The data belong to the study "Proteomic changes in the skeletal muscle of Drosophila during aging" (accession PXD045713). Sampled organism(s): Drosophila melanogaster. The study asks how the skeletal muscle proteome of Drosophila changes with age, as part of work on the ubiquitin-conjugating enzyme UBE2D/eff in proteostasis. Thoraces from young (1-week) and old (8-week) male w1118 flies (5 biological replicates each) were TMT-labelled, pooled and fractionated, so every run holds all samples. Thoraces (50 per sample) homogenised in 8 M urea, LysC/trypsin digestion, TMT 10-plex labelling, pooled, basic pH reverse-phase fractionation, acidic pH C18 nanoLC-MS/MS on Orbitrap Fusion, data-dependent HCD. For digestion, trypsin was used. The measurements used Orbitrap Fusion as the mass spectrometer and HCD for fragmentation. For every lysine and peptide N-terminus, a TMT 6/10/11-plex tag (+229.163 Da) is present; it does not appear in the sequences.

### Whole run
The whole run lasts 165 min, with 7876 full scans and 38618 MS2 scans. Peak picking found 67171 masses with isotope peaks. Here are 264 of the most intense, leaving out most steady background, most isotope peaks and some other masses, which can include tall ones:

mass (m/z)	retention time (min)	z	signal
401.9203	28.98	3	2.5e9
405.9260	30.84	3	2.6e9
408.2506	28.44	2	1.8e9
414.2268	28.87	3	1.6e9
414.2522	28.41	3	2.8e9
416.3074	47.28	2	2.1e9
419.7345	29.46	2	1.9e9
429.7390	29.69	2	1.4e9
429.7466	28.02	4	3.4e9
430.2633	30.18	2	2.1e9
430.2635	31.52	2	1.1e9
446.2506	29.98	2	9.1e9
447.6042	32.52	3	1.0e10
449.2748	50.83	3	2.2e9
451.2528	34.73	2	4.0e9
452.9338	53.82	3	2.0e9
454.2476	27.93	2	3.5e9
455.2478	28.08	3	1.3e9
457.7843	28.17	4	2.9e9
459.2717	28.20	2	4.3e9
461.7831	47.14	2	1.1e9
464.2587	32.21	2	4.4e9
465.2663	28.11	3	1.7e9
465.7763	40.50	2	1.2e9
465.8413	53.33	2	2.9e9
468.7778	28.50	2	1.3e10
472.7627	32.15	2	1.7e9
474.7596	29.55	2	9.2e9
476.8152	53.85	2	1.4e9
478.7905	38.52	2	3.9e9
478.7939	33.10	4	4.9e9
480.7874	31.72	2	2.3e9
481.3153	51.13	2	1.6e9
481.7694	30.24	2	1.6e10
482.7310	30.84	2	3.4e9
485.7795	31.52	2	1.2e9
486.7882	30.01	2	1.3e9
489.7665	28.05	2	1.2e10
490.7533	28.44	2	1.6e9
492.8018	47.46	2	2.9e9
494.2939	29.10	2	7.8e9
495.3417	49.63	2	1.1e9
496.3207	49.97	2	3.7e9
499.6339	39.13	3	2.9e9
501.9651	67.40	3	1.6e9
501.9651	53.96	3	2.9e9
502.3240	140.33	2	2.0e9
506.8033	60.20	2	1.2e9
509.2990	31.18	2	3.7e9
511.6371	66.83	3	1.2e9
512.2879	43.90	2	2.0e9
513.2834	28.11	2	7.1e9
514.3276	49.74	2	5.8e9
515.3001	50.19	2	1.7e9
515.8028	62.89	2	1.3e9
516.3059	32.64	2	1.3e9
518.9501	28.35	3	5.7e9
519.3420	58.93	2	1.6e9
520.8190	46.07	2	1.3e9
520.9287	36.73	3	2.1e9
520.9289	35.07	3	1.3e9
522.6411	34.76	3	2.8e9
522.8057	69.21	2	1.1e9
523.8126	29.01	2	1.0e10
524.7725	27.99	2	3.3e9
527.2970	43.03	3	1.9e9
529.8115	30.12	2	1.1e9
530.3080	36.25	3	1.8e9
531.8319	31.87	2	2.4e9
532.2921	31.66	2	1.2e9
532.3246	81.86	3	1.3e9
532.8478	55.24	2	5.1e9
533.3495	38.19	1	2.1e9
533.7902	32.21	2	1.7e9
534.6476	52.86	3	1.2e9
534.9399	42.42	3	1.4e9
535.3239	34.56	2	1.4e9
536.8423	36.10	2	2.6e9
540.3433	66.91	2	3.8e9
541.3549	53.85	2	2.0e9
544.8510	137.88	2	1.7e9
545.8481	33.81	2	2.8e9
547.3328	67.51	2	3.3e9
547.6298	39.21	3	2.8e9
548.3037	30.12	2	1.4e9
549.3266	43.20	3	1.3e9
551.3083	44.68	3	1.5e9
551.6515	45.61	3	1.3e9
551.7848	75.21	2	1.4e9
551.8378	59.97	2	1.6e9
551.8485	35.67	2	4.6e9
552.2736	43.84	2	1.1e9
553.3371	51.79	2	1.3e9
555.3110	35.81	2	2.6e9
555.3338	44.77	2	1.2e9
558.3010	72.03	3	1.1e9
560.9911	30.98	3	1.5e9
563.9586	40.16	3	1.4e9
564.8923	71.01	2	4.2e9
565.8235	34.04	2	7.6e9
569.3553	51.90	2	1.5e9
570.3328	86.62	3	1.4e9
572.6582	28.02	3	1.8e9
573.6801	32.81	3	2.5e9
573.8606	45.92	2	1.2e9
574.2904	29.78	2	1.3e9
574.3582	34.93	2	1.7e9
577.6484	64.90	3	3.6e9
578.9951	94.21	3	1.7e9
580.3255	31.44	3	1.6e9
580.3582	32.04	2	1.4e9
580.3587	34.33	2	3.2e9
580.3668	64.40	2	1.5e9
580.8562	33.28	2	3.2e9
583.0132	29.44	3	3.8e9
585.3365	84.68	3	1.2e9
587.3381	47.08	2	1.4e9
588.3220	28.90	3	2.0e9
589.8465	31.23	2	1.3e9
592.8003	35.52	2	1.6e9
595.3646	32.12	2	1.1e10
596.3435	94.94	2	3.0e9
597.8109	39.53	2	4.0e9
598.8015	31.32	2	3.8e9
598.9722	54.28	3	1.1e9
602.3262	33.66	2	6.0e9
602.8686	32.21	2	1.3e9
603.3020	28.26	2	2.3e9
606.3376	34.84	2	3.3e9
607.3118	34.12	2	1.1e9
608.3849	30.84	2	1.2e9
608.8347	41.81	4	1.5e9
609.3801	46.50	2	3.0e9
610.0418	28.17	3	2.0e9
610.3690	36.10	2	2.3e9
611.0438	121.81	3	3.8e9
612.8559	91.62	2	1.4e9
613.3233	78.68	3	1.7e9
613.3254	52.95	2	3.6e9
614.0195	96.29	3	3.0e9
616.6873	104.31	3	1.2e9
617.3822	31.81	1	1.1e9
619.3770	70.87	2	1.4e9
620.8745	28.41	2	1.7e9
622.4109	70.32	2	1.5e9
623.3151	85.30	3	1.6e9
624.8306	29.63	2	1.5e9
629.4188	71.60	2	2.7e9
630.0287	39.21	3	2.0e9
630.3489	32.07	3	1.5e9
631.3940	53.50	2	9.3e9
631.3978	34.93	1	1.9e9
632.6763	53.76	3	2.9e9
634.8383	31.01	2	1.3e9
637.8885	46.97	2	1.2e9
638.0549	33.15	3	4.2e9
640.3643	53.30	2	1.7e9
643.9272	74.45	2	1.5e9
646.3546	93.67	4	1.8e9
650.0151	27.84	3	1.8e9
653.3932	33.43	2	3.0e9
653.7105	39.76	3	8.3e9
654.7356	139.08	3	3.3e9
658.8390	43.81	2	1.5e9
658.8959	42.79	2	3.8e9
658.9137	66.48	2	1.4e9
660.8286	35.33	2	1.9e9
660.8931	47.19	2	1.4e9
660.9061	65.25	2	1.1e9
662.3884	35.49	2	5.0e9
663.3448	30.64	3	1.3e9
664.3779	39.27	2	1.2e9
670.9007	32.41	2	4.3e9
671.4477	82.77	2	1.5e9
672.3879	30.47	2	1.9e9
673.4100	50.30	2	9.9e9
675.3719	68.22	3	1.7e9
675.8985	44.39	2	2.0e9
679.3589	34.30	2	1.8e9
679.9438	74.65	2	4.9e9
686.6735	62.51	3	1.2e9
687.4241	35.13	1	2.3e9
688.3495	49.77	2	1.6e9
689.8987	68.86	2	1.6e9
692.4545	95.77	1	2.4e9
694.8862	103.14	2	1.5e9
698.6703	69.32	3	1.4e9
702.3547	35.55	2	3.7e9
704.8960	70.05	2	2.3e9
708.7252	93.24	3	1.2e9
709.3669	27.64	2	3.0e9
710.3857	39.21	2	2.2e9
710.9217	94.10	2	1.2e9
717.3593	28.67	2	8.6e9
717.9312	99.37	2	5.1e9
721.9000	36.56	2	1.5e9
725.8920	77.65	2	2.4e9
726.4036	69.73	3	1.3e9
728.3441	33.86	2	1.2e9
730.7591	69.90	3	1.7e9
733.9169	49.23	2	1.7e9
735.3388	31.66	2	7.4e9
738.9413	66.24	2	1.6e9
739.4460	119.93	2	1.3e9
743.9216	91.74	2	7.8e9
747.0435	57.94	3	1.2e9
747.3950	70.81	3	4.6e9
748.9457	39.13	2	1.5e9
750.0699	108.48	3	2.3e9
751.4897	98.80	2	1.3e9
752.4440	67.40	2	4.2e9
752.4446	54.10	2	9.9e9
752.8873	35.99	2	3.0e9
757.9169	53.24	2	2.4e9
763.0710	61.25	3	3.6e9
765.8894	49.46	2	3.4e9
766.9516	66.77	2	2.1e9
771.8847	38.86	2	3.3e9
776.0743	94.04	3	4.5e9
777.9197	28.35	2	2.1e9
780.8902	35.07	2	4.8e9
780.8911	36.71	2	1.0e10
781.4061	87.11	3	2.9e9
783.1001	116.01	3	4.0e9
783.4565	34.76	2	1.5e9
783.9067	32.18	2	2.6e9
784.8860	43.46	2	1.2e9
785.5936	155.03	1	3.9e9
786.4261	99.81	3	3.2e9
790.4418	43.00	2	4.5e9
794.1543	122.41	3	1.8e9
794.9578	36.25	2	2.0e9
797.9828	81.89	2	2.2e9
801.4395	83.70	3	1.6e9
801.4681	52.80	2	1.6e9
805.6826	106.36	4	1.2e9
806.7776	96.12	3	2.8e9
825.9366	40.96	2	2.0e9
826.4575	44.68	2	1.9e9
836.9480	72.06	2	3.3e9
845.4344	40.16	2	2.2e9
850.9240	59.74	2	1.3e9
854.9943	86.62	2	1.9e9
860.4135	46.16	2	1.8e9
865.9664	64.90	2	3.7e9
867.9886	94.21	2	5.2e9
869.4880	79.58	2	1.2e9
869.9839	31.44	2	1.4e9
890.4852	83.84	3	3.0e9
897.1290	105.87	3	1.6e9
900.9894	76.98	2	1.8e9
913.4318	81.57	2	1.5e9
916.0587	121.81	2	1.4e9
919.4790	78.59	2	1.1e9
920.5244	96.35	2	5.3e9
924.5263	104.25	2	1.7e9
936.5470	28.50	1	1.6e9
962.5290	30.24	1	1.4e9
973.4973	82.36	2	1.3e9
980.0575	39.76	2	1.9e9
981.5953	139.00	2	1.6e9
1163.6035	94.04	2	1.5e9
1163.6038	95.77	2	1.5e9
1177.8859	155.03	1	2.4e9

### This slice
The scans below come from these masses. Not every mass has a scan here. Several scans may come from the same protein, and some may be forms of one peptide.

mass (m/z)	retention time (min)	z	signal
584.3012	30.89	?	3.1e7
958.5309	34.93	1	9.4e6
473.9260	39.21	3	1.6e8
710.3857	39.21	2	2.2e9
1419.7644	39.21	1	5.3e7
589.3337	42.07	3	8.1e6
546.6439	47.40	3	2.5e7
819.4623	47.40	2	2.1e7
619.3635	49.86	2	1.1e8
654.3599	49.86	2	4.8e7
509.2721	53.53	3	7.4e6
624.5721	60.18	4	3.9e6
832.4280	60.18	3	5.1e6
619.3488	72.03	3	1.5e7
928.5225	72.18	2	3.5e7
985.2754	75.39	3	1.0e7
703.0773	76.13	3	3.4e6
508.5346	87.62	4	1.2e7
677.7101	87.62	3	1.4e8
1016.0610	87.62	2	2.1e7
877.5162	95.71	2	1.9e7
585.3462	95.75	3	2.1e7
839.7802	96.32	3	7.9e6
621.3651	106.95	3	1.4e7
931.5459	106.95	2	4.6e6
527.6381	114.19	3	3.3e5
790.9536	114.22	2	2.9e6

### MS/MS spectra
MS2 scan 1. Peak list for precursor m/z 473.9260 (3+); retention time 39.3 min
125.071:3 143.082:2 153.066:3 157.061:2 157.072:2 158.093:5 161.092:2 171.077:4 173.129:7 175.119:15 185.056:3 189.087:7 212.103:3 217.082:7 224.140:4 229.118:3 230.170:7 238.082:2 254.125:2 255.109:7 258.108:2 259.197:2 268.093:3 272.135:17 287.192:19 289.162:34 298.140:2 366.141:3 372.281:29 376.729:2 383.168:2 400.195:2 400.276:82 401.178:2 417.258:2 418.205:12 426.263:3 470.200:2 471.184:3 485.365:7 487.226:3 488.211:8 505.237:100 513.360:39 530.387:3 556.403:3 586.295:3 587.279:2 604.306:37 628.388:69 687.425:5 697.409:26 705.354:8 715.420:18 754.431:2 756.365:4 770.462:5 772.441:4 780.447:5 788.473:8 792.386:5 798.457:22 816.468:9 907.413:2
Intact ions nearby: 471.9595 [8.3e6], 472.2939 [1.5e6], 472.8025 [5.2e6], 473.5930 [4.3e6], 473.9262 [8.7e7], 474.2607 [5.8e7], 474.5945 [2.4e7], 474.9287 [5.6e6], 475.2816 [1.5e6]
Suggested sequence: GIIDSTVSENR
Chance of being right: 99%
Other possibilities: none
Fragment matches: y1-NH3 (158.09) | int. ST-CO (161.09) | int. ST-H2O (171.08) | y1 (175.12) | int. ST (189.09) | int. SE (217.08) | int. ID (229.12) | whole tag (230.17) | a1 (259.20) | y2-NH3 (272.14) | b1 (287.19) | y2 (289.16) | a2 (372.28) | y3-H2O (400.20) | b2 (400.28) | y3-NH3 (401.18) | y3 (418.21) | a3 (485.37) | y4-H2O (487.23) | y4-NH3 (488.21) | y4 (505.24) | b3 (513.36) | y5-H2O (586.30) | y5-NH3 (587.28) | y5 (604.31) | b4 (628.39) | a5 (687.43) | b5-H2O (697.41) | y6 (705.35) | b5 (715.42) | a6 (788.47) | y7 (792.39) | b6-H2O (798.46) | b6 (816.47) | y8 (907.41)

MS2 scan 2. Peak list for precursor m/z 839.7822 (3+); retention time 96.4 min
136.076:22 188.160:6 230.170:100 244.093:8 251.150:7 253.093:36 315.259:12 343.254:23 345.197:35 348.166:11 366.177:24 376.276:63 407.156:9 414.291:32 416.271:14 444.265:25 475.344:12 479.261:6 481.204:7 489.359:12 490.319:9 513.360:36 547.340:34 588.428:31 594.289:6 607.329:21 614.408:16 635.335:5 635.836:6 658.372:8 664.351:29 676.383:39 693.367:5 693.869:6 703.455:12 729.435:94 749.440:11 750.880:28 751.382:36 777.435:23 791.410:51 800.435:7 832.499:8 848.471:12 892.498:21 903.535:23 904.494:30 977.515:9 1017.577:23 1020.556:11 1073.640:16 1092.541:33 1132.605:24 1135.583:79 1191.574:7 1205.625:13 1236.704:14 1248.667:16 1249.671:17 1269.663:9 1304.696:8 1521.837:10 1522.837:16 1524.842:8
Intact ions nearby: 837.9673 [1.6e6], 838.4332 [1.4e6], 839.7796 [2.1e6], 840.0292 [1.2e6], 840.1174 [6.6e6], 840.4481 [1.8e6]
Suggested sequence: LAVTDYQDIHDLIDEGNK
Chance of being right: 99%
Other possibilities: none
Fragment matches: imm(Y) (136.08) | whole tag (230.17) | int. QD (244.09) | int. IH (251.15) | int. HD (253.09) | a1 (315.26) | b1 (343.25) | int. DIH (366.18) | y1 (376.28) | int. DYQ (407.16) | b2 (414.29) | int. IHDL (479.26) | int. DIHD (481.20) | y2 (490.32) | b3 (513.36) | y3 (547.34) | b4 (614.41) | y9^2 (635.34) | y9^2 M+1 (635.84) | y4-H2O (658.37) | y4 (676.38) | b10^2 (693.37) | b10^2 M+1 (693.87) | b5 (729.44) | b11^2 (750.88) | b11^2 M+1 (751.38) | y5 (791.41) | b6 (892.50) | y6 (904.49) | y7 (1017.58) | b7 (1020.56) | y8 (1132.61) | b8 (1135.58) | b9 (1248.67) | b9 M+1 (1249.67) | y9 (1269.66)

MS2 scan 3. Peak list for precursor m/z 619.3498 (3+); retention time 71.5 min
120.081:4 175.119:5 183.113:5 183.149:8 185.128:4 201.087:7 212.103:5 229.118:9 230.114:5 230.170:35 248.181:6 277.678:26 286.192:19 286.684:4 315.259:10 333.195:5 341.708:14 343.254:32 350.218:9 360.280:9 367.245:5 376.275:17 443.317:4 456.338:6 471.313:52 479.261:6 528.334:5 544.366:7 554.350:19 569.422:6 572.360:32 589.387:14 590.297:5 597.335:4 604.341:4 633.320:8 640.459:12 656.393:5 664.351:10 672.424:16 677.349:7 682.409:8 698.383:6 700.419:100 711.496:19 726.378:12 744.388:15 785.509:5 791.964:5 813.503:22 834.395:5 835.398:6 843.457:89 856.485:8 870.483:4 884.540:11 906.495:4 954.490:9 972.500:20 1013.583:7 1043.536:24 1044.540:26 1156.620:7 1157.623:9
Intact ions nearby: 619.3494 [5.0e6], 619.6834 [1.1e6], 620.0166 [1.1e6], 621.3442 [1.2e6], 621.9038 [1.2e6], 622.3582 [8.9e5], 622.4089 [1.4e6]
Suggested sequence: LQTQLAEPIRETEV
Chance of being right: 99%
Other possibilities: none
Fragment matches: int. LA (185.13) | int. AE (201.09) | int. QT-H2O (212.10) | y2-H2O (229.12) | int. QT (230.11) | whole tag (230.17) | a1 (315.26) | b1 (343.25) | int. PIR (367.25) | a2 (443.32) | b2 (471.31) | a3 (544.37) | b3-H2O (554.35) | b3 (572.36) | int. PIRET (597.34) | y5 (633.32) | a4 (672.42) | b4-H2O (682.41) | b4 (700.42) | int. PIRETE (726.38) | a5 (785.51) | b5 (813.50) | y7 (843.46) | b6 (884.54) | y8-H2O (954.49) | y8 (972.50) | b7 (1013.58) | y9 (1043.54) | y9 M+1 (1044.54) | y10 (1156.62) | y10 M+1 (1157.62)

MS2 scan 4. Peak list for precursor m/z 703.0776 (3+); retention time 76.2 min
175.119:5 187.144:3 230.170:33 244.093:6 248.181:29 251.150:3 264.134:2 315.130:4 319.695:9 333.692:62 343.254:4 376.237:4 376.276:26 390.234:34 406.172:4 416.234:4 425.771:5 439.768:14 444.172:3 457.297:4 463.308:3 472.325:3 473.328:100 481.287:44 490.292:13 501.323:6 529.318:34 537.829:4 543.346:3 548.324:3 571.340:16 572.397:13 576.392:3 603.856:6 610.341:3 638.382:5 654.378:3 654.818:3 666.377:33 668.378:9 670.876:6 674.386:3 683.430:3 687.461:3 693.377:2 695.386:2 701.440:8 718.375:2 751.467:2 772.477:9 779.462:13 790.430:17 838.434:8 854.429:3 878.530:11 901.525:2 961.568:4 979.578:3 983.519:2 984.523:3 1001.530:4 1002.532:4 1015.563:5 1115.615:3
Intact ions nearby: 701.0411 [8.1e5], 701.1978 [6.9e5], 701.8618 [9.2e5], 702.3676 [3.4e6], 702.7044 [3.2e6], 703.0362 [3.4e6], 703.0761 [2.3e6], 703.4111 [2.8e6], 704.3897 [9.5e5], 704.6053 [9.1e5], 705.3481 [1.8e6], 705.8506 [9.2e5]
Suggested sequence: EGIHLVTINEAEVPK
Chance of being right: 99%
Other possibilities: none
Fragment matches: whole tag (230.17) | int. NE (244.09) | int. IH (251.15) | int. NEA (315.13) | b4^2 (333.69) | y1 (376.28) | b5^2 (390.23) | b2 (416.23) | b6^2 (439.77) | int. NEAE (444.17) | y2 (473.33) | b7-H2O^2 (481.29) | b7^2 (490.29) | a3 (501.32) | b3 (529.32) | b8-H2O^2 (537.83) | y3 (572.40) | b9^2 (603.86) | a4 (638.38) | b4 (666.38) | b10^2 (668.38) | y4-H2O (683.43) | b11-NH3^2 (695.39) | y4 (701.44) | a5 (751.47) | y5 (772.48) | b5 (779.46) | b6 (878.53) | y6 (901.53) | b7-H2O (961.57) | b7 (979.58) | y7 (1015.56)

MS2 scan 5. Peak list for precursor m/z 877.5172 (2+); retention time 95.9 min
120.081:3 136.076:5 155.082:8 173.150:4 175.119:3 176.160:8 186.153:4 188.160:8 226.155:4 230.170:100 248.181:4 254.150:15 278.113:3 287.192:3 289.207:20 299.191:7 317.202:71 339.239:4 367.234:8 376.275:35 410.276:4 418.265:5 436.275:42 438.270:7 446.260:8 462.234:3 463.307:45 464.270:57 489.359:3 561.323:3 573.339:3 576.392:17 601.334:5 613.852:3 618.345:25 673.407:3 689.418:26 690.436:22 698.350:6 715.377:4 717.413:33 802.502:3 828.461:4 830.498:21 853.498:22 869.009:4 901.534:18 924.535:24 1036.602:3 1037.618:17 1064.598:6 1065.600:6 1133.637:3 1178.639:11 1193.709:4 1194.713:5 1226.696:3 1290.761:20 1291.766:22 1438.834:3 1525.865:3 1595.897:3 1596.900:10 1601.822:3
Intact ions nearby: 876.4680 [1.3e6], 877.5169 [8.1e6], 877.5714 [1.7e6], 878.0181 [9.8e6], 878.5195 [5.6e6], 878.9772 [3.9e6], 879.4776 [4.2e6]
Suggested sequence: SFPGVLAYNISK
Chance of being right: 99%
Other possibilities: none
Fragment matches: imm(F) (120.08) | imm(Y) (136.08) | int. PG (155.08) | whole tag (230.17) | int. PGV (254.15) | int. YN (278.11) | a1 (289.21) | b1 (317.20) | int. PGVL (367.23) | y1 (376.28) | a2 (436.28) | int. PGVLA (438.27) | b2-H2O (446.26) | int. LAYN (462.23) | y2 (463.31) | b2 (464.27) | b3 (561.32) | y3 (576.39) | int. PGVLAY (601.33) | b4 (618.35) | y4-NH3 (673.41) | a5 (689.42) | y4 (690.44) | b5 (717.41) | a6 (802.50) | b6 (830.50) | y5 (853.50) | precursor-NH3^2 (869.01) | b7 (901.53) | y6 (924.54) | a8 (1036.60) | y7 (1037.62) | b8 (1064.60) | b8 M+1 (1065.60) | b9 (1178.64) | y9 (1193.71) | y9 M+1 (1194.71) | y10 (1290.76) | y10 M+1 (1291.77)

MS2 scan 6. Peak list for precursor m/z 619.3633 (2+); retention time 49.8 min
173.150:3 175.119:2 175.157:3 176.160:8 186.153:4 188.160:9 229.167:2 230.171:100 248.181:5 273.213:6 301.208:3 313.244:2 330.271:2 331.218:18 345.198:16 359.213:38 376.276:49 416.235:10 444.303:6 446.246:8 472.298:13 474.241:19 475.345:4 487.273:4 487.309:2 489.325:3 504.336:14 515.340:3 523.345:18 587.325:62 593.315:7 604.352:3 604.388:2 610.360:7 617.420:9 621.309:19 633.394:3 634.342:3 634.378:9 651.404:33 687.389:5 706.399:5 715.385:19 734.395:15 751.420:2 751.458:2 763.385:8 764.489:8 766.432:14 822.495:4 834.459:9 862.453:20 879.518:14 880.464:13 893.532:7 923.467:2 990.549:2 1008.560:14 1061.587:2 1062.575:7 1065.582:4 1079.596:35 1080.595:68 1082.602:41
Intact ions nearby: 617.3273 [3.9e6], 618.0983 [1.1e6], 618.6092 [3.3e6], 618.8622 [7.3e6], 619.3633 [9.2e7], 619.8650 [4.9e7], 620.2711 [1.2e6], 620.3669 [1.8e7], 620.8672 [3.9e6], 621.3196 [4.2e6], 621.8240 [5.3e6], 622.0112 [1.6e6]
Suggested sequence: ADAFEVK
Chance of being right: 90%
Other possibilities: none
Fragment matches: whole tag (230.17) | a1 (273.21) | b1 (301.21) | y1 (376.28) | b2 (416.24) | y2 (475.35) | b3 (487.27) | y3 (604.39) | precursor-H2O^2 (610.36) | b4 (634.34) | y4 (751.46) | b5 (763.39) | y5 (822.50) | a6 (834.46) | b6 (862.45)

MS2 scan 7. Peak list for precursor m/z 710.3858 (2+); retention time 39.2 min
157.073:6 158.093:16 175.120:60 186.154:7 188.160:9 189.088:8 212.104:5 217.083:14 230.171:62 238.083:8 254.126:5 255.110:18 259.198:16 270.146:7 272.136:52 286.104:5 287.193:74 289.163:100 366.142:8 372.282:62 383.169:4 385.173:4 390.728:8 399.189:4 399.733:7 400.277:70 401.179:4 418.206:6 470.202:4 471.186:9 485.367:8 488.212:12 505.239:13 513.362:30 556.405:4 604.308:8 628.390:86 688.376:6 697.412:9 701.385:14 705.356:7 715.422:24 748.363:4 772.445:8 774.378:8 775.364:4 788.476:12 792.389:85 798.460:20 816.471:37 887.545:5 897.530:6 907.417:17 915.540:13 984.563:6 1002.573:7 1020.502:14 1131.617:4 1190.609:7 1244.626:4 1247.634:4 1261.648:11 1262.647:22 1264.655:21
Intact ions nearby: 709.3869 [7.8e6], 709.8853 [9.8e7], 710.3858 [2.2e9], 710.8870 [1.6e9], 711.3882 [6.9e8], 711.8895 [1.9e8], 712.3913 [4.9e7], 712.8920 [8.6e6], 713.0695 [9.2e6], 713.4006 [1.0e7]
The same neutral mass as scan 1, at another charge and at about the same time. Shared peaks include scan 1's y1, y2, y3, y4, y5, y6, y7 and y8.
Suggested sequence: GIIDSTVSENR
Chance of being right: 99%
Other possibilities: none
Fragment matches: y1-NH3 (158.09) | y1 (175.12) | int. ST (189.09) | int. SE (217.08) | whole tag (230.17) | a1 (259.20) | y2-NH3 (272.14) | b1 (287.19) | y2 (289.16) | a2 (372.28) | b2 (400.28) | y3-NH3 (401.18) | y3 (418.21) | a3 (485.37) | y4-NH3 (488.21) | y4 (505.24) | b3 (513.36) | y5 (604.31) | b4 (628.39) | b5-H2O (697.41) | precursor-H2O^2 (701.39) | y6 (705.36) | b5 (715.42) | y7-H2O (774.38) | y7-NH3 (775.36) | a6 (788.48) | y7 (792.39) | b6-H2O (798.46) | b6 (816.47) | a7 (887.55) | b7-H2O (897.53) | y8 (907.42) | b7 (915.54) | b8-H2O (984.56) | b8 (1002.57) | y9 (1020.50) | b9 (1131.62)

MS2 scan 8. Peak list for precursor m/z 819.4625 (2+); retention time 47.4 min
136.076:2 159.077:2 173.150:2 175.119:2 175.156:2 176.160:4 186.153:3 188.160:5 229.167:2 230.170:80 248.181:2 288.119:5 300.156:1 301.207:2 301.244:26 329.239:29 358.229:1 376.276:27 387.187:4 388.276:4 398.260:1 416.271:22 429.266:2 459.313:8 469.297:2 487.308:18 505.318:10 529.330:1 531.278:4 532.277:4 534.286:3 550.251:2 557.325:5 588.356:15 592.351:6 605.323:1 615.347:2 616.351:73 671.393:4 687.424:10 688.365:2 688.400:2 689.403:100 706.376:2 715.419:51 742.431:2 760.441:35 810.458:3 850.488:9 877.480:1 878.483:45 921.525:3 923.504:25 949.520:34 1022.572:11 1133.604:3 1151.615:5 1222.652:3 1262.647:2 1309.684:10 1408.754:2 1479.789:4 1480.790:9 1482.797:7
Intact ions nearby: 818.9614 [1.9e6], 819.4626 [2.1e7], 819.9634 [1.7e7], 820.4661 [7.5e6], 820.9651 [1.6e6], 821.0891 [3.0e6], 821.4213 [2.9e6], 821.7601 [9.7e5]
Suggested sequence: VSAEVYAPSEK
Chance of being right: 99%
Other possibilities: none
Fragment matches: imm(Y) (136.08) | int. SA (159.08) | whole tag (230.17) | int. SAE (288.12) | int. AEV (300.16) | a1 (301.24) | b1 (329.24) | y1 (376.28) | int. SAEV (387.19) | a2 (388.28) | b2-H2O (398.26) | b2 (416.27) | a3 (459.31) | b3-H2O (469.30) | b3 (487.31) | y2 (505.32) | a4 (588.36) | y3 (592.35) | b4 (616.35) | y4-H2O (671.39) | a5 (687.42) | y4 (689.40) | b5 (715.42) | y5-H2O (742.43) | y5 (760.44) | precursor-H2O^2 (810.46) | a6 (850.49) | b6 (878.48) | a7 (921.53) | y6 (923.50) | b7 (949.52) | y7 (1022.57) | b9 (1133.60) | y8 (1151.62) | y9 (1222.65) | b10 (1262.65) | y10 (1309.68)

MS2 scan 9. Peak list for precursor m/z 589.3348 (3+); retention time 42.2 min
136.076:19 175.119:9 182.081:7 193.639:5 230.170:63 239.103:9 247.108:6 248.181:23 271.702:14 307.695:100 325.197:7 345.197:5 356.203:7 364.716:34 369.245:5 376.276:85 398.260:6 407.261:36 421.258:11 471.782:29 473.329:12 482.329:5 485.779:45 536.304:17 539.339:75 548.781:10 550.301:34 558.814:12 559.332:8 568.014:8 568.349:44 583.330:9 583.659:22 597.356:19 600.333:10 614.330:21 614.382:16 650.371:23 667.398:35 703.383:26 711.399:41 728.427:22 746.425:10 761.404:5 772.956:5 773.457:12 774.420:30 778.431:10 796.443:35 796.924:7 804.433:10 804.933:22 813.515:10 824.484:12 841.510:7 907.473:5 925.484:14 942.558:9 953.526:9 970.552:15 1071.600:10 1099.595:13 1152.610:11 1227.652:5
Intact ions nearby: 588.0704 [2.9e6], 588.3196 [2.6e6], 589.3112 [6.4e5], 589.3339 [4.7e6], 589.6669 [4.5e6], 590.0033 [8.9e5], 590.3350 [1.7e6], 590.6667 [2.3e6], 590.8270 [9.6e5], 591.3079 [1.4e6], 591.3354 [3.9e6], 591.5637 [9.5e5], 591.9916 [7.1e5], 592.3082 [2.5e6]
Suggested sequence: RLDNLEEQYK
Chance of being right: 99%
Other possibilities: none
Fragment matches: imm(Y) (136.08) | b1^2 (193.64) | whole tag (230.17) | b3^2 (307.70) | b4-NH3^2 (356.20) | b4^2 (364.72) | y1 (376.28) | b5^2 (421.26) | b2-NH3 (482.33) | b6^2 (485.78) | y2 (539.34) | b7^2 (550.30) | precursor-H2O^3 (583.33) | precursor-NH3^3 (583.66) | b3-NH3 (597.36) | b8^2 (614.33) | b3 (614.38) | y3-NH3 (650.37) | y3 (667.40) | b4-NH3 (711.40) | b4 (728.43) | y4-H2O (778.43) | y4 (796.44) | a5 (813.52) | b5-NH3 (824.48) | b5 (841.51) | y5-H2O (907.47) | y5 (925.48) | a6 (942.56) | b6-NH3 (953.53) | b6 (970.55) | a7 (1071.60) | b7 (1099.60) | y7 (1152.61) | b8 (1227.65)

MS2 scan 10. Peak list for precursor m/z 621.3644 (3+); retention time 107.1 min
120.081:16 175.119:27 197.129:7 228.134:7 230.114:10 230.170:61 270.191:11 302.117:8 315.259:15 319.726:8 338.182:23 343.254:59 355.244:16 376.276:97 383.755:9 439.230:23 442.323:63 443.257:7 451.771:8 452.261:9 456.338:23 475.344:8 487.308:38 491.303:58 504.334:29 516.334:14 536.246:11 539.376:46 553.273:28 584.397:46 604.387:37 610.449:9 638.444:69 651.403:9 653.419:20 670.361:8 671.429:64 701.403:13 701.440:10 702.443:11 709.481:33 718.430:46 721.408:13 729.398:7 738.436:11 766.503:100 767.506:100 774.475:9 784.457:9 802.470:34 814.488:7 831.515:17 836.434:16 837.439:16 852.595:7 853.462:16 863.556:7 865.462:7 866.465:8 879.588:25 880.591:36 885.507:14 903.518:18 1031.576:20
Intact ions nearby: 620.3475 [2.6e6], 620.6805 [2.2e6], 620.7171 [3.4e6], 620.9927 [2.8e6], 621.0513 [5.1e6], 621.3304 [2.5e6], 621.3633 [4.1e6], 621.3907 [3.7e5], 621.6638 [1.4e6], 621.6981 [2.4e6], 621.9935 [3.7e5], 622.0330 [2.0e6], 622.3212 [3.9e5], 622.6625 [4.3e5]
Suggested sequence: LLQSMTQLNLDK
Chance of being right: 99%
Other possibilities: none
Fragment matches: whole tag (230.17) | a1 (315.26) | b1 (343.25) | y1 (376.28) | b2 (456.34) | y2 (491.30) | b3 (584.40) | y3 (604.39) | b4-H2O (653.42) | b4 (671.43) | y4-NH3 (701.40) | y4 (718.43) | a5 (774.48) | b5-H2O (784.46) | b5 (802.47) | y5-NH3 (814.49) | y5 (831.52) | b6-H2O (885.51) | b6 (903.52) | b7 (1031.58)

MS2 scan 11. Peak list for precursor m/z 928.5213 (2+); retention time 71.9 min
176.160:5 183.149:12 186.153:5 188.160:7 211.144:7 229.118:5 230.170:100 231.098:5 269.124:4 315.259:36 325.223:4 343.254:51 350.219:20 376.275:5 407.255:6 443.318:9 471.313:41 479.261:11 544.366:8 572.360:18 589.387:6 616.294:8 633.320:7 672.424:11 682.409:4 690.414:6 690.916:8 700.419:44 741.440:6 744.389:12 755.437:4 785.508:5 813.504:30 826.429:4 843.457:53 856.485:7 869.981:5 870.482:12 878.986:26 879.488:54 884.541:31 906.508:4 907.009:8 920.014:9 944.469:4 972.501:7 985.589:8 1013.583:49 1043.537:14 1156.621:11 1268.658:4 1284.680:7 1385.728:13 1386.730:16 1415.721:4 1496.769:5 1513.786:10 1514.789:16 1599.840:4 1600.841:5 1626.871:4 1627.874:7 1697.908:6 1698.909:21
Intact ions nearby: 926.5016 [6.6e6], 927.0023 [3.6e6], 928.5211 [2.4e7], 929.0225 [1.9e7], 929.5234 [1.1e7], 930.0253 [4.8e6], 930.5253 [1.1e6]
Same neutral mass as scan 3, in a different charge state and at about the same time. The peaks in common include scan 3's b5, b6, b7, y5, y7, y8, y9 and y10.
Suggested sequence: LQTQLAEPIRETEV
Chance of being right: 99%
Other possibilities: none
Fragment matches: int. PI-CO (183.15) | int. PI (211.14) | y2-H2O (229.12) | whole tag (230.17) | int. ET (231.10) | a1 (315.26) | b1 (343.25) | a2 (443.32) | b2 (471.31) | a3 (544.37) | b3 (572.36) | y5-NH3 (616.29) | y5 (633.32) | a4 (672.42) | b4-H2O (682.41) | b10^2 (690.41) | b10^2 M+1 (690.92) | b4 (700.42) | a5 (785.51) | b5 (813.50) | y7-NH3 (826.43) | y7 (843.46) | b13^2 (869.98) | b6 (884.54) | precursor-NH3^2 (920.01) | y8 (972.50) | a7 (985.59) | b7 (1013.58) | y9 (1043.54) | y10 (1156.62) | y11 (1284.68) | y12 (1385.73) | y12 M+1 (1386.73) | y13-NH3 (1496.77) | y13 (1513.79) | y13 M+1 (1514.79)

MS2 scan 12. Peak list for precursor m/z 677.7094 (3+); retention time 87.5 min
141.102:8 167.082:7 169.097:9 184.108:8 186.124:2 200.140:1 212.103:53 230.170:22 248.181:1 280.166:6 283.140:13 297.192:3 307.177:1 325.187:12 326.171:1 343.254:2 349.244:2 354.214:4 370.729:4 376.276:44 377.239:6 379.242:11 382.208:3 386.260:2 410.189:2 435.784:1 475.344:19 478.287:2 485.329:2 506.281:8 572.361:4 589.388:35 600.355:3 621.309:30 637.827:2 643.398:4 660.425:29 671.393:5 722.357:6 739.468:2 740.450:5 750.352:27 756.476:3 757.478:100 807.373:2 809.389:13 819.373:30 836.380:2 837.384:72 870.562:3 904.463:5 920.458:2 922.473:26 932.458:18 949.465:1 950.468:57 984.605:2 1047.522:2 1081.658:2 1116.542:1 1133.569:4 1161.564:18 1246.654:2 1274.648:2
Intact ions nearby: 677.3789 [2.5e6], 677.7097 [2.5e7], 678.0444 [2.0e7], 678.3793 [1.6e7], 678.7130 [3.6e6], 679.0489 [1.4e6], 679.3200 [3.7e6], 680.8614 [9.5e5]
Suggested sequence: FEDESLPNLPANVK
Chance of being right: 99%
Other possibilities: none
Fragment matches: int. PA-CO (141.10) | int. PA (169.10) | int. PN-CO (184.11) | int. PN (212.10) | whole tag (230.17) | int. PAN (283.14) | int. LPN (325.19) | a1 (349.24) | y5-NH3^2 (370.73) | y1 (376.28) | b1 (377.24) | y5^2 (379.24) | int. PANV (382.21) | y6^2 (435.78) | y2 (475.34) | a2 (478.29) | b2 (506.28) | y3-NH3 (572.36) | y3 (589.39) | b3 (621.31) | y4-NH3 (643.40) | y4 (660.43) | a4 (722.36) | y5-NH3 (740.45) | b4 (750.35) | y5 (757.48) | a5 (809.39) | b5-H2O (819.37) | b5 (837.38) | y6 (870.56) | a6 (922.47) | b6-H2O (932.46) | b6 (950.47) | y7 (984.61) | b7 (1047.52) | y8 (1081.66) | a8 (1133.57) | b8 (1161.56) | a9 (1246.65) | b9 (1274.65)

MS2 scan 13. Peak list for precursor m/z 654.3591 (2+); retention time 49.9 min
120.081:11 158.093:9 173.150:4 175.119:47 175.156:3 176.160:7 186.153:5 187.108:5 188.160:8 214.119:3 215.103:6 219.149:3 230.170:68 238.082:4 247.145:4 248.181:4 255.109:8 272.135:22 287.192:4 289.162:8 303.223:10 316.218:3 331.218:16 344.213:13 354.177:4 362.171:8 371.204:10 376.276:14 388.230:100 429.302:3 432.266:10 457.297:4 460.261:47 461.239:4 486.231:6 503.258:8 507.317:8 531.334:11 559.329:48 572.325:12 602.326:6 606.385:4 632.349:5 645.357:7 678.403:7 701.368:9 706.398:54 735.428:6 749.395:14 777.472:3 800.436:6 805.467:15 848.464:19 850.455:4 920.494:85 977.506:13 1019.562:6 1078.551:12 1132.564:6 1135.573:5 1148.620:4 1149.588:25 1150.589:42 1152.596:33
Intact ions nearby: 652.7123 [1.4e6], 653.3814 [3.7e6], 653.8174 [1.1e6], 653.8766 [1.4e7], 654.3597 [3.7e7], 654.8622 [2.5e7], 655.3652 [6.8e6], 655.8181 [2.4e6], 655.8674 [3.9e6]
Suggested sequence: TEVFVDVNR
Chance of being right: 99%
Other possibilities: none
Fragment matches: imm(F) (120.08) | y1-NH3 (158.09) | y1 (175.12) | int. VD-CO (187.11) | int. VN (214.12) | int. VD (215.10) | int. VF-CO (219.15) | whole tag (230.17) | int. VF (247.15) | y2-NH3 (272.14) | y2 (289.16) | a1 (303.22) | b1 (331.22) | int. FVD (362.17) | y3-NH3 (371.20) | y3 (388.23) | a2 (432.27) | b2 (460.26) | int. VFVD (461.24) | y4-NH3 (486.23) | y4 (503.26) | a3 (531.33) | b3 (559.33) | y5 (602.33) | precursor-H2O^2 (645.36) | a4 (678.40) | b4 (706.40) | y6 (749.40) | a5 (777.47) | b5 (805.47) | y7 (848.46) | b6 (920.49) | y8 (977.51) | b7 (1019.56)

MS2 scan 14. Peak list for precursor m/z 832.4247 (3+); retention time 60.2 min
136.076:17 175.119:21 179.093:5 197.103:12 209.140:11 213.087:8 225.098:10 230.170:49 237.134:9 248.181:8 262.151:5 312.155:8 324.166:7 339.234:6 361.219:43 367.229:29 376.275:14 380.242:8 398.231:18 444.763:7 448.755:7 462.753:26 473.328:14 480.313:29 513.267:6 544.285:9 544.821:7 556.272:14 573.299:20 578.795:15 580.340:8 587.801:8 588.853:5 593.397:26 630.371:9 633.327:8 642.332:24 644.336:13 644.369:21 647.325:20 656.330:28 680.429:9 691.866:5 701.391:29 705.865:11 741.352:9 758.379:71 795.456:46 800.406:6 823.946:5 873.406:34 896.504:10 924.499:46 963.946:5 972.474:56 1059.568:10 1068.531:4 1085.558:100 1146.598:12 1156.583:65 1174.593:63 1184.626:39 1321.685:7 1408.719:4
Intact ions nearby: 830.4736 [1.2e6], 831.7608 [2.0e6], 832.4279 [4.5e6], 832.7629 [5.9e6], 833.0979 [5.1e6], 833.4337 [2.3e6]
Suggested sequence: HLLSDEYSHVIVDNAPDVSR
Chance of being right: 90%
Other possibilities: none
Fragment matches: imm(Y) (136.08) | y1 (175.12) | int. SH-CO (197.10) | int. HV-CO (209.14) | int. PD (213.09) | int. SH (225.10) | whole tag (230.17) | int. HV (237.13) | y2 (262.15) | int. PDV (312.16) | int. SHV (324.17) | a1 (339.23) | y3 (361.22) | b1 (367.23) | b5^2 (398.23) | b6^2 (462.75) | b2 (480.31) | b7^2 (544.29) | y5-NH3 (556.27) | y5 (573.30) | b8-H2O^2 (578.80) | b8^2 (587.80) | b3 (593.40) | y6 (644.34) | b9-H2O^2 (647.33) | b9^2 (656.33) | b4 (680.43) | b10^2 (705.87) | y7-NH3 (741.35) | y7 (758.38) | b5 (795.46) | y8 (873.41) | a6 (896.50) | b6 (924.50) | y9 (972.47) | y10-NH3 (1068.53) | y10 (1085.56) | a8 (1146.60) | b8-H2O (1156.58) | b8 (1174.59) | y11 (1184.63) | y12 (1321.69) | y13 (1408.72)

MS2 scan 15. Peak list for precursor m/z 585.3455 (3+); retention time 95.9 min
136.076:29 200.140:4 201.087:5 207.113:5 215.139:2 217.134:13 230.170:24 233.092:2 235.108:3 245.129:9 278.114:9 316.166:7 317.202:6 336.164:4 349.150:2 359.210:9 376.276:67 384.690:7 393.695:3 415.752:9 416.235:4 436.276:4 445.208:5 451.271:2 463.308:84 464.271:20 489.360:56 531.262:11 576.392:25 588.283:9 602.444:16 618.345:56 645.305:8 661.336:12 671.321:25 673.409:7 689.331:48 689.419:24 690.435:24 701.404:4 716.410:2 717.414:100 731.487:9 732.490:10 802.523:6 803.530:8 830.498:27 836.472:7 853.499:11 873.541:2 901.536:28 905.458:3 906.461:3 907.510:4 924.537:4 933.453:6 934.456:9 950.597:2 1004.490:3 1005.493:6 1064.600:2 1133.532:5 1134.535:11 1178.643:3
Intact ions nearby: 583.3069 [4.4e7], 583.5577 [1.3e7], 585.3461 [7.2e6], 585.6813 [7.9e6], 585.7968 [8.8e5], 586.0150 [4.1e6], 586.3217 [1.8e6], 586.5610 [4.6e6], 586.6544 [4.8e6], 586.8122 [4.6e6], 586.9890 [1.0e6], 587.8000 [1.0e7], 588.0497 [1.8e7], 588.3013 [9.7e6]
The same neutral mass as scan 5, in a different charge state and at about the same time. The peaks in common include scan 5's b8, b9, y1, y2, y3, y4, y5 and y6.
Suggested sequence: SFPGVLAYNISK
Chance of being right: 99%
Other possibilities: none
Fragment matches: imm(Y) (136.08) | int. AY-CO (207.11) | int. FP-CO (217.13) | whole tag (230.17) | int. AY (235.11) | int. FP (245.13) | int. YN (278.11) | b1 (317.20) | int. AYN (349.15) | y1 (376.28) | a2 (436.28) | y2 (463.31) | b2 (464.27) | y3 (576.39) | b4 (618.35) | y4-NH3 (673.41) | a5 (689.42) | y4 (690.44) | b5 (717.41) | b6 (830.50) | y5-NH3 (836.47) | y5 (853.50) | a7 (873.54) | b7 (901.54) | y6-NH3 (907.51) | y6 (924.54) | b8 (1064.60) | b9 (1178.64)

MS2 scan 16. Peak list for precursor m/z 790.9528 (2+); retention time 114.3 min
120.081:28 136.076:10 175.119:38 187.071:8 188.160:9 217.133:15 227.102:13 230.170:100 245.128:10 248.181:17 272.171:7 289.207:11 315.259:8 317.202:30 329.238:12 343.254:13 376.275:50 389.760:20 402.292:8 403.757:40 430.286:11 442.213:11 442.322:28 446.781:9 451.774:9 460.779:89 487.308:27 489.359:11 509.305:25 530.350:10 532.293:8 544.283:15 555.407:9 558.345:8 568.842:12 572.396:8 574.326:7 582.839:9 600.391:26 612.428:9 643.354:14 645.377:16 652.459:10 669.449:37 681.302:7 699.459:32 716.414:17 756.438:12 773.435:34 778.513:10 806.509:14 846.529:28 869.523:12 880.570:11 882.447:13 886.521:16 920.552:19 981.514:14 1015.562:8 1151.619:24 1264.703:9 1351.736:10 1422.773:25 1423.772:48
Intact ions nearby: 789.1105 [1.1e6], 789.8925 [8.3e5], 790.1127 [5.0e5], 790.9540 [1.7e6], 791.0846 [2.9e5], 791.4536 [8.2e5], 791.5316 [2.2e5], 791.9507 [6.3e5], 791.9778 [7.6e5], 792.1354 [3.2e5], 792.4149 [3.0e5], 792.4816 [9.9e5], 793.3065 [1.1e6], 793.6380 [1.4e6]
Suggested sequence: SIGIVFIGNFER
Chance of being right: 99%
Other possibilities: none
Fragment matches: imm(F) (120.08) | y1 (175.12) | whole tag (230.17) | a1 (289.21) | b1 (317.20) | a2 (402.29) | b2 (430.29) | b3 (487.31) | a4 (572.40) | b4 (600.39) | b5 (699.46) | b6 (846.53) | y7 (882.45) | y8 (981.51) | y10 (1151.62) | y11 (1264.70)

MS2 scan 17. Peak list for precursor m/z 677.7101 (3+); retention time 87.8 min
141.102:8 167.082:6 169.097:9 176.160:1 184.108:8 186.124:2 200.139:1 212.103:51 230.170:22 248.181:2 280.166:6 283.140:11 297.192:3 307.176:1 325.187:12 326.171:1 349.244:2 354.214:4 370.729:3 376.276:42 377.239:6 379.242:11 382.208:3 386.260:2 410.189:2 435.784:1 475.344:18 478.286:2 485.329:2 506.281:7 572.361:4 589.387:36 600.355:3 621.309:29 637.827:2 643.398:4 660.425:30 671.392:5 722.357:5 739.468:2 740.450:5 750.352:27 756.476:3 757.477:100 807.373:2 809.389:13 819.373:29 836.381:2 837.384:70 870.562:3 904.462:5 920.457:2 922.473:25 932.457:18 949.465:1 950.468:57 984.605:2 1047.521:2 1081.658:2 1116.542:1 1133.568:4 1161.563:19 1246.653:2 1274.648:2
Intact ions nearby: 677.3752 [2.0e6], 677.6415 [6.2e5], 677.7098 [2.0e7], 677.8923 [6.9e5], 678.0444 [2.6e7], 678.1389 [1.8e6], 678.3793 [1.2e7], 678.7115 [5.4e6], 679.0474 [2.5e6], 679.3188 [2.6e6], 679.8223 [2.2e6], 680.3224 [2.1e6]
The same precursor as scan 12 and at about the same time. Recurring here: scan 12's y3, y4, y5, y5^2, y6, y6^2, y7 and y8.
Suggested sequence: FEDESLPNLPANVK
Chance of being right: 99%
Other possibilities: none
Fragment matches: int. PA-CO (141.10) | int. PA (169.10) | int. PN-CO (184.11) | int. PN (212.10) | whole tag (230.17) | int. PAN (283.14) | int. LPN (325.19) | a1 (349.24) | y5-NH3^2 (370.73) | y1 (376.28) | b1 (377.24) | y5^2 (379.24) | int. PANV (382.21) | y6^2 (435.78) | y2 (475.34) | a2 (478.29) | b2 (506.28) | y3-NH3 (572.36) | y3 (589.39) | b3 (621.31) | y4-NH3 (643.40) | y4 (660.43) | a4 (722.36) | y5-NH3 (740.45) | b4 (750.35) | y5 (757.48) | a5 (809.39) | b5-H2O (819.37) | b5 (837.38) | y6 (870.56) | a6 (922.47) | b6-H2O (932.46) | b6 (950.47) | y7 (984.61) | b7 (1047.52) | y8 (1081.66) | a8 (1133.57) | b8 (1161.56) | a9 (1246.65) | b9 (1274.65)

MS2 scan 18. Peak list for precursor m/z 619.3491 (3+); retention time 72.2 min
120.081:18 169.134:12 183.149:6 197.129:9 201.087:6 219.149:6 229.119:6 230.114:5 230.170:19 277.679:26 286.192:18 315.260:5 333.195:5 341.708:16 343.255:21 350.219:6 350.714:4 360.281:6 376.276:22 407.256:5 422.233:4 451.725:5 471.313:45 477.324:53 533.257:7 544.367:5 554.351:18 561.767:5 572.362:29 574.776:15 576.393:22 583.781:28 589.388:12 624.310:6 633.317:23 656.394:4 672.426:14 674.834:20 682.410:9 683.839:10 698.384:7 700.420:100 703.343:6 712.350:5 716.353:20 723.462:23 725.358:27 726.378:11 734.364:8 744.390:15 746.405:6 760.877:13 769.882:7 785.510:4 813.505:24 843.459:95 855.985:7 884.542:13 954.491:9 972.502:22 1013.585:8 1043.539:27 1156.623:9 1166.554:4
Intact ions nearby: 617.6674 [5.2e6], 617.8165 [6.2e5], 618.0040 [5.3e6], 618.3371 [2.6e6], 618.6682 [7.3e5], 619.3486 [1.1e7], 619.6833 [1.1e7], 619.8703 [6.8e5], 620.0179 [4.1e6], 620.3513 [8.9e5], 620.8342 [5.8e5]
The same precursor as scan 3. The peaks in common include scan 3's b5, b6, b7, y5, y7, y8, y9 and y10.
Suggested sequence: LQTQLAEPIRETEV
Chance of being right: 99%
Other possibilities: none
Fragment matches: int. AE (201.09) | y2-H2O (229.12) | int. QT (230.11) | whole tag (230.17) | a1 (315.26) | b1 (343.26) | y7^2 (422.23) | b2 (471.31) | a3 (544.37) | b3-H2O (554.35) | b3 (572.36) | y5 (633.32) | a4 (672.43) | b4-H2O (682.41) | b4 (700.42) | int. PIRETE (726.38) | y6 (746.41) | a5 (785.51) | b5 (813.51) | y7 (843.46) | b6 (884.54) | y8-H2O (954.49) | y8 (972.50) | b7 (1013.59) | y9 (1043.54) | y10 (1156.62)

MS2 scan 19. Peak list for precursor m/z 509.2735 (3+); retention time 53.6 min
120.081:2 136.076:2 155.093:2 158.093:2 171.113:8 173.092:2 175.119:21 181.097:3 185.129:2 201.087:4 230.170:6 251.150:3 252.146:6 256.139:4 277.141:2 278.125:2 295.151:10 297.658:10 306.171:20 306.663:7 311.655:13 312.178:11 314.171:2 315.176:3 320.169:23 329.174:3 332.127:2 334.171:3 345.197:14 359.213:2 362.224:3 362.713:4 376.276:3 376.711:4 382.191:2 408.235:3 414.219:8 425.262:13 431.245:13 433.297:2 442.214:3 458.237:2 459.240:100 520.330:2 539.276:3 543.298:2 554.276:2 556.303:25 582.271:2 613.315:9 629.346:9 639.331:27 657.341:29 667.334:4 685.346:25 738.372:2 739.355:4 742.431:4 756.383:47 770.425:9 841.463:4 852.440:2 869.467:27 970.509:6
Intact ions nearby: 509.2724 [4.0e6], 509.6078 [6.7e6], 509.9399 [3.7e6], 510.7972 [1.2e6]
Suggested sequence: DNPTLAEMLHR
Chance of being right: 99%
Other possibilities: none
Fragment matches: y1-NH3 (158.09) | int. AE-CO (173.09) | y1 (175.12) | int. LA (185.13) | int. AE (201.09) | whole tag (230.17) | int. LH (251.15) | y2-NH3 (295.15) | y2 (312.18) | int. LAE (314.17) | int. AEM (332.13) | y5-H2O^2 (334.17) | b1 (345.20) | int. MLH (382.19) | y3-NH3 (408.24) | y3 (425.26) | a2 (431.25) | b2-NH3 (442.21) | b2 (459.24) | a4 (629.35) | b4-H2O (639.33) | b4 (657.34) | y5-H2O (667.33) | y5 (685.35) | y6-H2O (738.37) | y6-NH3 (739.36) | a5 (742.43) | y6 (756.38) | b5 (770.43) | b6 (841.46) | y7-NH3 (852.44) | y7 (869.47) | b7 (970.51)

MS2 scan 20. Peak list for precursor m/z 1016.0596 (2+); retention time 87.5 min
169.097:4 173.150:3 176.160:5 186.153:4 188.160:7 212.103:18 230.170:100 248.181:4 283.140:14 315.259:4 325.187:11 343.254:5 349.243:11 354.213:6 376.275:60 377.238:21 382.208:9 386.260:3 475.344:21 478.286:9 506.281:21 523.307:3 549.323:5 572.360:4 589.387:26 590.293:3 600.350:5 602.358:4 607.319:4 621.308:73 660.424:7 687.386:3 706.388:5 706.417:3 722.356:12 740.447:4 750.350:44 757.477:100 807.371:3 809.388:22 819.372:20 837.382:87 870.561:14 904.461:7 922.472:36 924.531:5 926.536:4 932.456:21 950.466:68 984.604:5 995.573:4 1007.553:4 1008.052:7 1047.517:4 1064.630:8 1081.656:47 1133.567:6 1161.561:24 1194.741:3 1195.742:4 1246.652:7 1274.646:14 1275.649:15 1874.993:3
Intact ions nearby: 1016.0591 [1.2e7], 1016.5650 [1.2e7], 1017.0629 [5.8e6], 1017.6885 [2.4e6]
The same neutral mass as scan 12, in a different charge state and at about the same time. The peaks in common include that scan's y1, y2, y3, y4, y5, y6, y7 and y8.
Suggested sequence: FEDESLPNLPANVK
Chance of being right: 99%
Other possibilities: none
Fragment matches: int. PA (169.10) | int. PN (212.10) | whole tag (230.17) | int. PAN (283.14) | int. LPN (325.19) | a1 (349.24) | y1 (376.28) | b1 (377.24) | int. PANV (382.21) | y2 (475.34) | a2 (478.29) | b2 (506.28) | y3-NH3 (572.36) | y3 (589.39) | int. PNLPAN (607.32) | b3 (621.31) | y4 (660.42) | a4 (722.36) | y5-NH3 (740.45) | b4 (750.35) | y5 (757.48) | a5 (809.39) | b5-H2O (819.37) | b5 (837.38) | y6 (870.56) | a6 (922.47) | b6-H2O (932.46) | b6 (950.47) | y7 (984.60) | precursor-NH3^2 (1007.55) | precursor-NH3^2 M+1 (1008.05) | b7 (1047.52) | y8-NH3 (1064.63) | y8 (1081.66) | a8 (1133.57) | b8 (1161.56) | y9 (1194.74) | y9 M+1 (1195.74) | a9 (1246.65) | b9 (1274.65) | b9 M+1 (1275.65)

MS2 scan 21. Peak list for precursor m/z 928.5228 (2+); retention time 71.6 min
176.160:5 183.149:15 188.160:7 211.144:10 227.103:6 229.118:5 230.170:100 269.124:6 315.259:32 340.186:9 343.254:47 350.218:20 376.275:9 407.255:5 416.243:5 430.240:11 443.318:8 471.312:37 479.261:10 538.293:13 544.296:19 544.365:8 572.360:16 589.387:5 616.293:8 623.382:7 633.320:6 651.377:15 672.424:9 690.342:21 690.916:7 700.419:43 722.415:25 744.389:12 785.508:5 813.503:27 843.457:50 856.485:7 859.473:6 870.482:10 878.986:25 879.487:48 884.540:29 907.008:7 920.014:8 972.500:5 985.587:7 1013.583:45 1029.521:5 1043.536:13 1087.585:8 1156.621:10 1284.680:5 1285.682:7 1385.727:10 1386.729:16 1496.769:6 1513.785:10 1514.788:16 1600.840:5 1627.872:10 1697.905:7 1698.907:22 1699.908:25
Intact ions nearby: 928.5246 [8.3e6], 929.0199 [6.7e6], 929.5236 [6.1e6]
The same precursor as scan 11 and at about the same time. Recurring here: that scan's y5, y7, y8, y9, y10, y11, y12 and y13.
Suggested sequence: LQTQLAEPIRETEV
Chance of being right: 99%
Other possibilities: none
Fragment matches: int. PI-CO (183.15) | int. PI (211.14) | int. EP (227.10) | y2-H2O (229.12) | whole tag (230.17) | a1 (315.26) | int. EPI (340.19) | b1 (343.25) | a2 (443.32) | b2 (471.31) | a3 (544.37) | b3 (572.36) | y5-NH3 (616.29) | y5 (633.32) | a4 (672.42) | b4 (700.42) | a5 (785.51) | b5 (813.50) | y7 (843.46) | b6 (884.54) | precursor-NH3^2 (920.01) | y8 (972.50) | a7 (985.59) | b7 (1013.58) | y9 (1043.54) | y10 (1156.62) | y11 (1284.68) | y11 M+1 (1285.68) | y12 (1385.73) | y12 M+1 (1386.73) | y13-NH3 (1496.77) | y13 (1513.79) | y13 M+1 (1514.79)

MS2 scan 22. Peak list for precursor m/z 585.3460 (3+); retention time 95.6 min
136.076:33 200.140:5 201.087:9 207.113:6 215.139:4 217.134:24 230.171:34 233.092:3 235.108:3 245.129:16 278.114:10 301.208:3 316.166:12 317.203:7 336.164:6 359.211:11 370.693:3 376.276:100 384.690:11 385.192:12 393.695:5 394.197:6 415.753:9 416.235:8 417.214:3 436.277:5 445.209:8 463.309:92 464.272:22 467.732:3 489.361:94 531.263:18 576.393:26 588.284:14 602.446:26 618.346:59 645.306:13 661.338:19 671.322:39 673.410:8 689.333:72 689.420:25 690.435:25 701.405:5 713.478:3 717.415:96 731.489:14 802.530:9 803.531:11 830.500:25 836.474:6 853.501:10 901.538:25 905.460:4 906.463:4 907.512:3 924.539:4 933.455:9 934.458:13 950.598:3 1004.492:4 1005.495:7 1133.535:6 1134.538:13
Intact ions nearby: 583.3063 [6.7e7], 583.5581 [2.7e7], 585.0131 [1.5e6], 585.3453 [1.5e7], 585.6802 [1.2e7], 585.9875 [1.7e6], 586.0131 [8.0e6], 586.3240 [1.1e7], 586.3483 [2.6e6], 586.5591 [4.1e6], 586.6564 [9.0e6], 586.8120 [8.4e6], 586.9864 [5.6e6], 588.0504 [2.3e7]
Same precursor as scan 15 and at about the same time. Recurring here: scan 15's b6, b7, y1, y2, y3, y4, y5 and y6.
Suggested sequence: SFPGVLAYNISK
Chance of being right: 99%
Other possibilities: none
Fragment matches: imm(Y) (136.08) | int. AY-CO (207.11) | int. FP-CO (217.13) | whole tag (230.17) | int. AY (235.11) | int. FP (245.13) | int. YN (278.11) | b1 (317.20) | y1 (376.28) | a2 (436.28) | y2 (463.31) | b2 (464.27) | y3 (576.39) | b4 (618.35) | y4-NH3 (673.41) | a5 (689.42) | y4 (690.44) | b5 (717.42) | b6 (830.50) | y5-NH3 (836.47) | y5 (853.50) | b7 (901.54) | y6-NH3 (907.51) | y6 (924.54)

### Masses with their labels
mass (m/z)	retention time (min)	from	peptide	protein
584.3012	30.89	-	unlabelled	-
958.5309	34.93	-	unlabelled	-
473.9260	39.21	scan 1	GIIDSTVSENR	PMCA
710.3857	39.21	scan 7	GIIDSTVSENR	PMCA
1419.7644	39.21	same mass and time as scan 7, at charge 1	GIIDSTVSENR	PMCA
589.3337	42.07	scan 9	RLDNLEEQYK	unc-104
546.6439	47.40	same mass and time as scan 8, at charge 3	VSAEVYAPSEK	Oxysterol-binding protein (D3DMG7)
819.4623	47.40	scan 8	VSAEVYAPSEK	Oxysterol-binding protein (D3DMG7)
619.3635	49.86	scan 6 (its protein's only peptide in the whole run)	ADAFEVK	Rpp30 (rests on one peptide)
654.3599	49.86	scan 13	TEVFVDVNR	Oxysterol-binding protein (D3DMG7)
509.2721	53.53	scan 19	DNPTLAEMLHR	CG31145
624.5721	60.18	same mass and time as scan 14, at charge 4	HLLSDEYSHVIVDNAPDVSR	CG31145
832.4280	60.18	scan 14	HLLSDEYSHVIVDNAPDVSR	CG31145
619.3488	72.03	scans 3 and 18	LQTQLAEPIRETEV	PMCA
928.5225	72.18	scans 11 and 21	LQTQLAEPIRETEV	PMCA
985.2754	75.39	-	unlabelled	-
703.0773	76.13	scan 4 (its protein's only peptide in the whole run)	EGIHLVTINEAEVPK	CG9776 (rests on one peptide)
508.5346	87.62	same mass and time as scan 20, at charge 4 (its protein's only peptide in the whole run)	FEDESLPNLPANVK	Ugt49B1 (rests on one peptide)
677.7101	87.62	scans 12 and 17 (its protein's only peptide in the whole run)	FEDESLPNLPANVK	Ugt49B1 (rests on one peptide)
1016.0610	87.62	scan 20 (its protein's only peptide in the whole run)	FEDESLPNLPANVK	Ugt49B1 (rests on one peptide)
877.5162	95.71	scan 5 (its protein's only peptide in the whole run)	SFPGVLAYNISK	RH24570p (Q8IGG7) (rests on one peptide)
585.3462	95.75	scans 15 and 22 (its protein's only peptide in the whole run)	SFPGVLAYNISK	RH24570p (Q8IGG7) (rests on one peptide)
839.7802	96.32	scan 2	LAVTDYQDIHDLIDEGNK	unc-104
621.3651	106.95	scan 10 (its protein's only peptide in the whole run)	LLQSMTQLNLDK	mRpS22 (rests on one peptide)
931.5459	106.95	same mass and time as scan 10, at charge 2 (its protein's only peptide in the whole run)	LLQSMTQLNLDK	mRpS22 (rests on one peptide)
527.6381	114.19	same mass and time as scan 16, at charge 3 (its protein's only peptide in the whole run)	SIGIVFIGNFER	PGRP-SB1 (rests on one peptide)
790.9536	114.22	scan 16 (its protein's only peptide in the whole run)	SIGIVFIGNFER	PGRP-SB1 (rests on one peptide)

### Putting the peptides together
- Scans 1, 3, 7, 11, 18 and 21: 2 peptides of Calcium-transporting ATPase (PMCA, Q59DP8). These scans cover residues 772-782 and 1107-1120 of its 1120 residues.
- Scans 2 and 9: 2 peptides of Kinesin-like protein unc-104 (unc-104, A1ZAJ2). These scans cover residues 184-201 and 627-636 of its 1670 residues.
- Scans 8 and 13: 2 peptides of Oxysterol-binding protein (CG1513-RA, D3DMG7). These scans cover residues 648-658 and 682-690 of its 784 residues.
- Scans 14 and 19: 2 peptides of Extracellular serine/threonine protein CG31145 (CG31145, A4VCL2). These scans cover residues 138-168 of its 528 residues.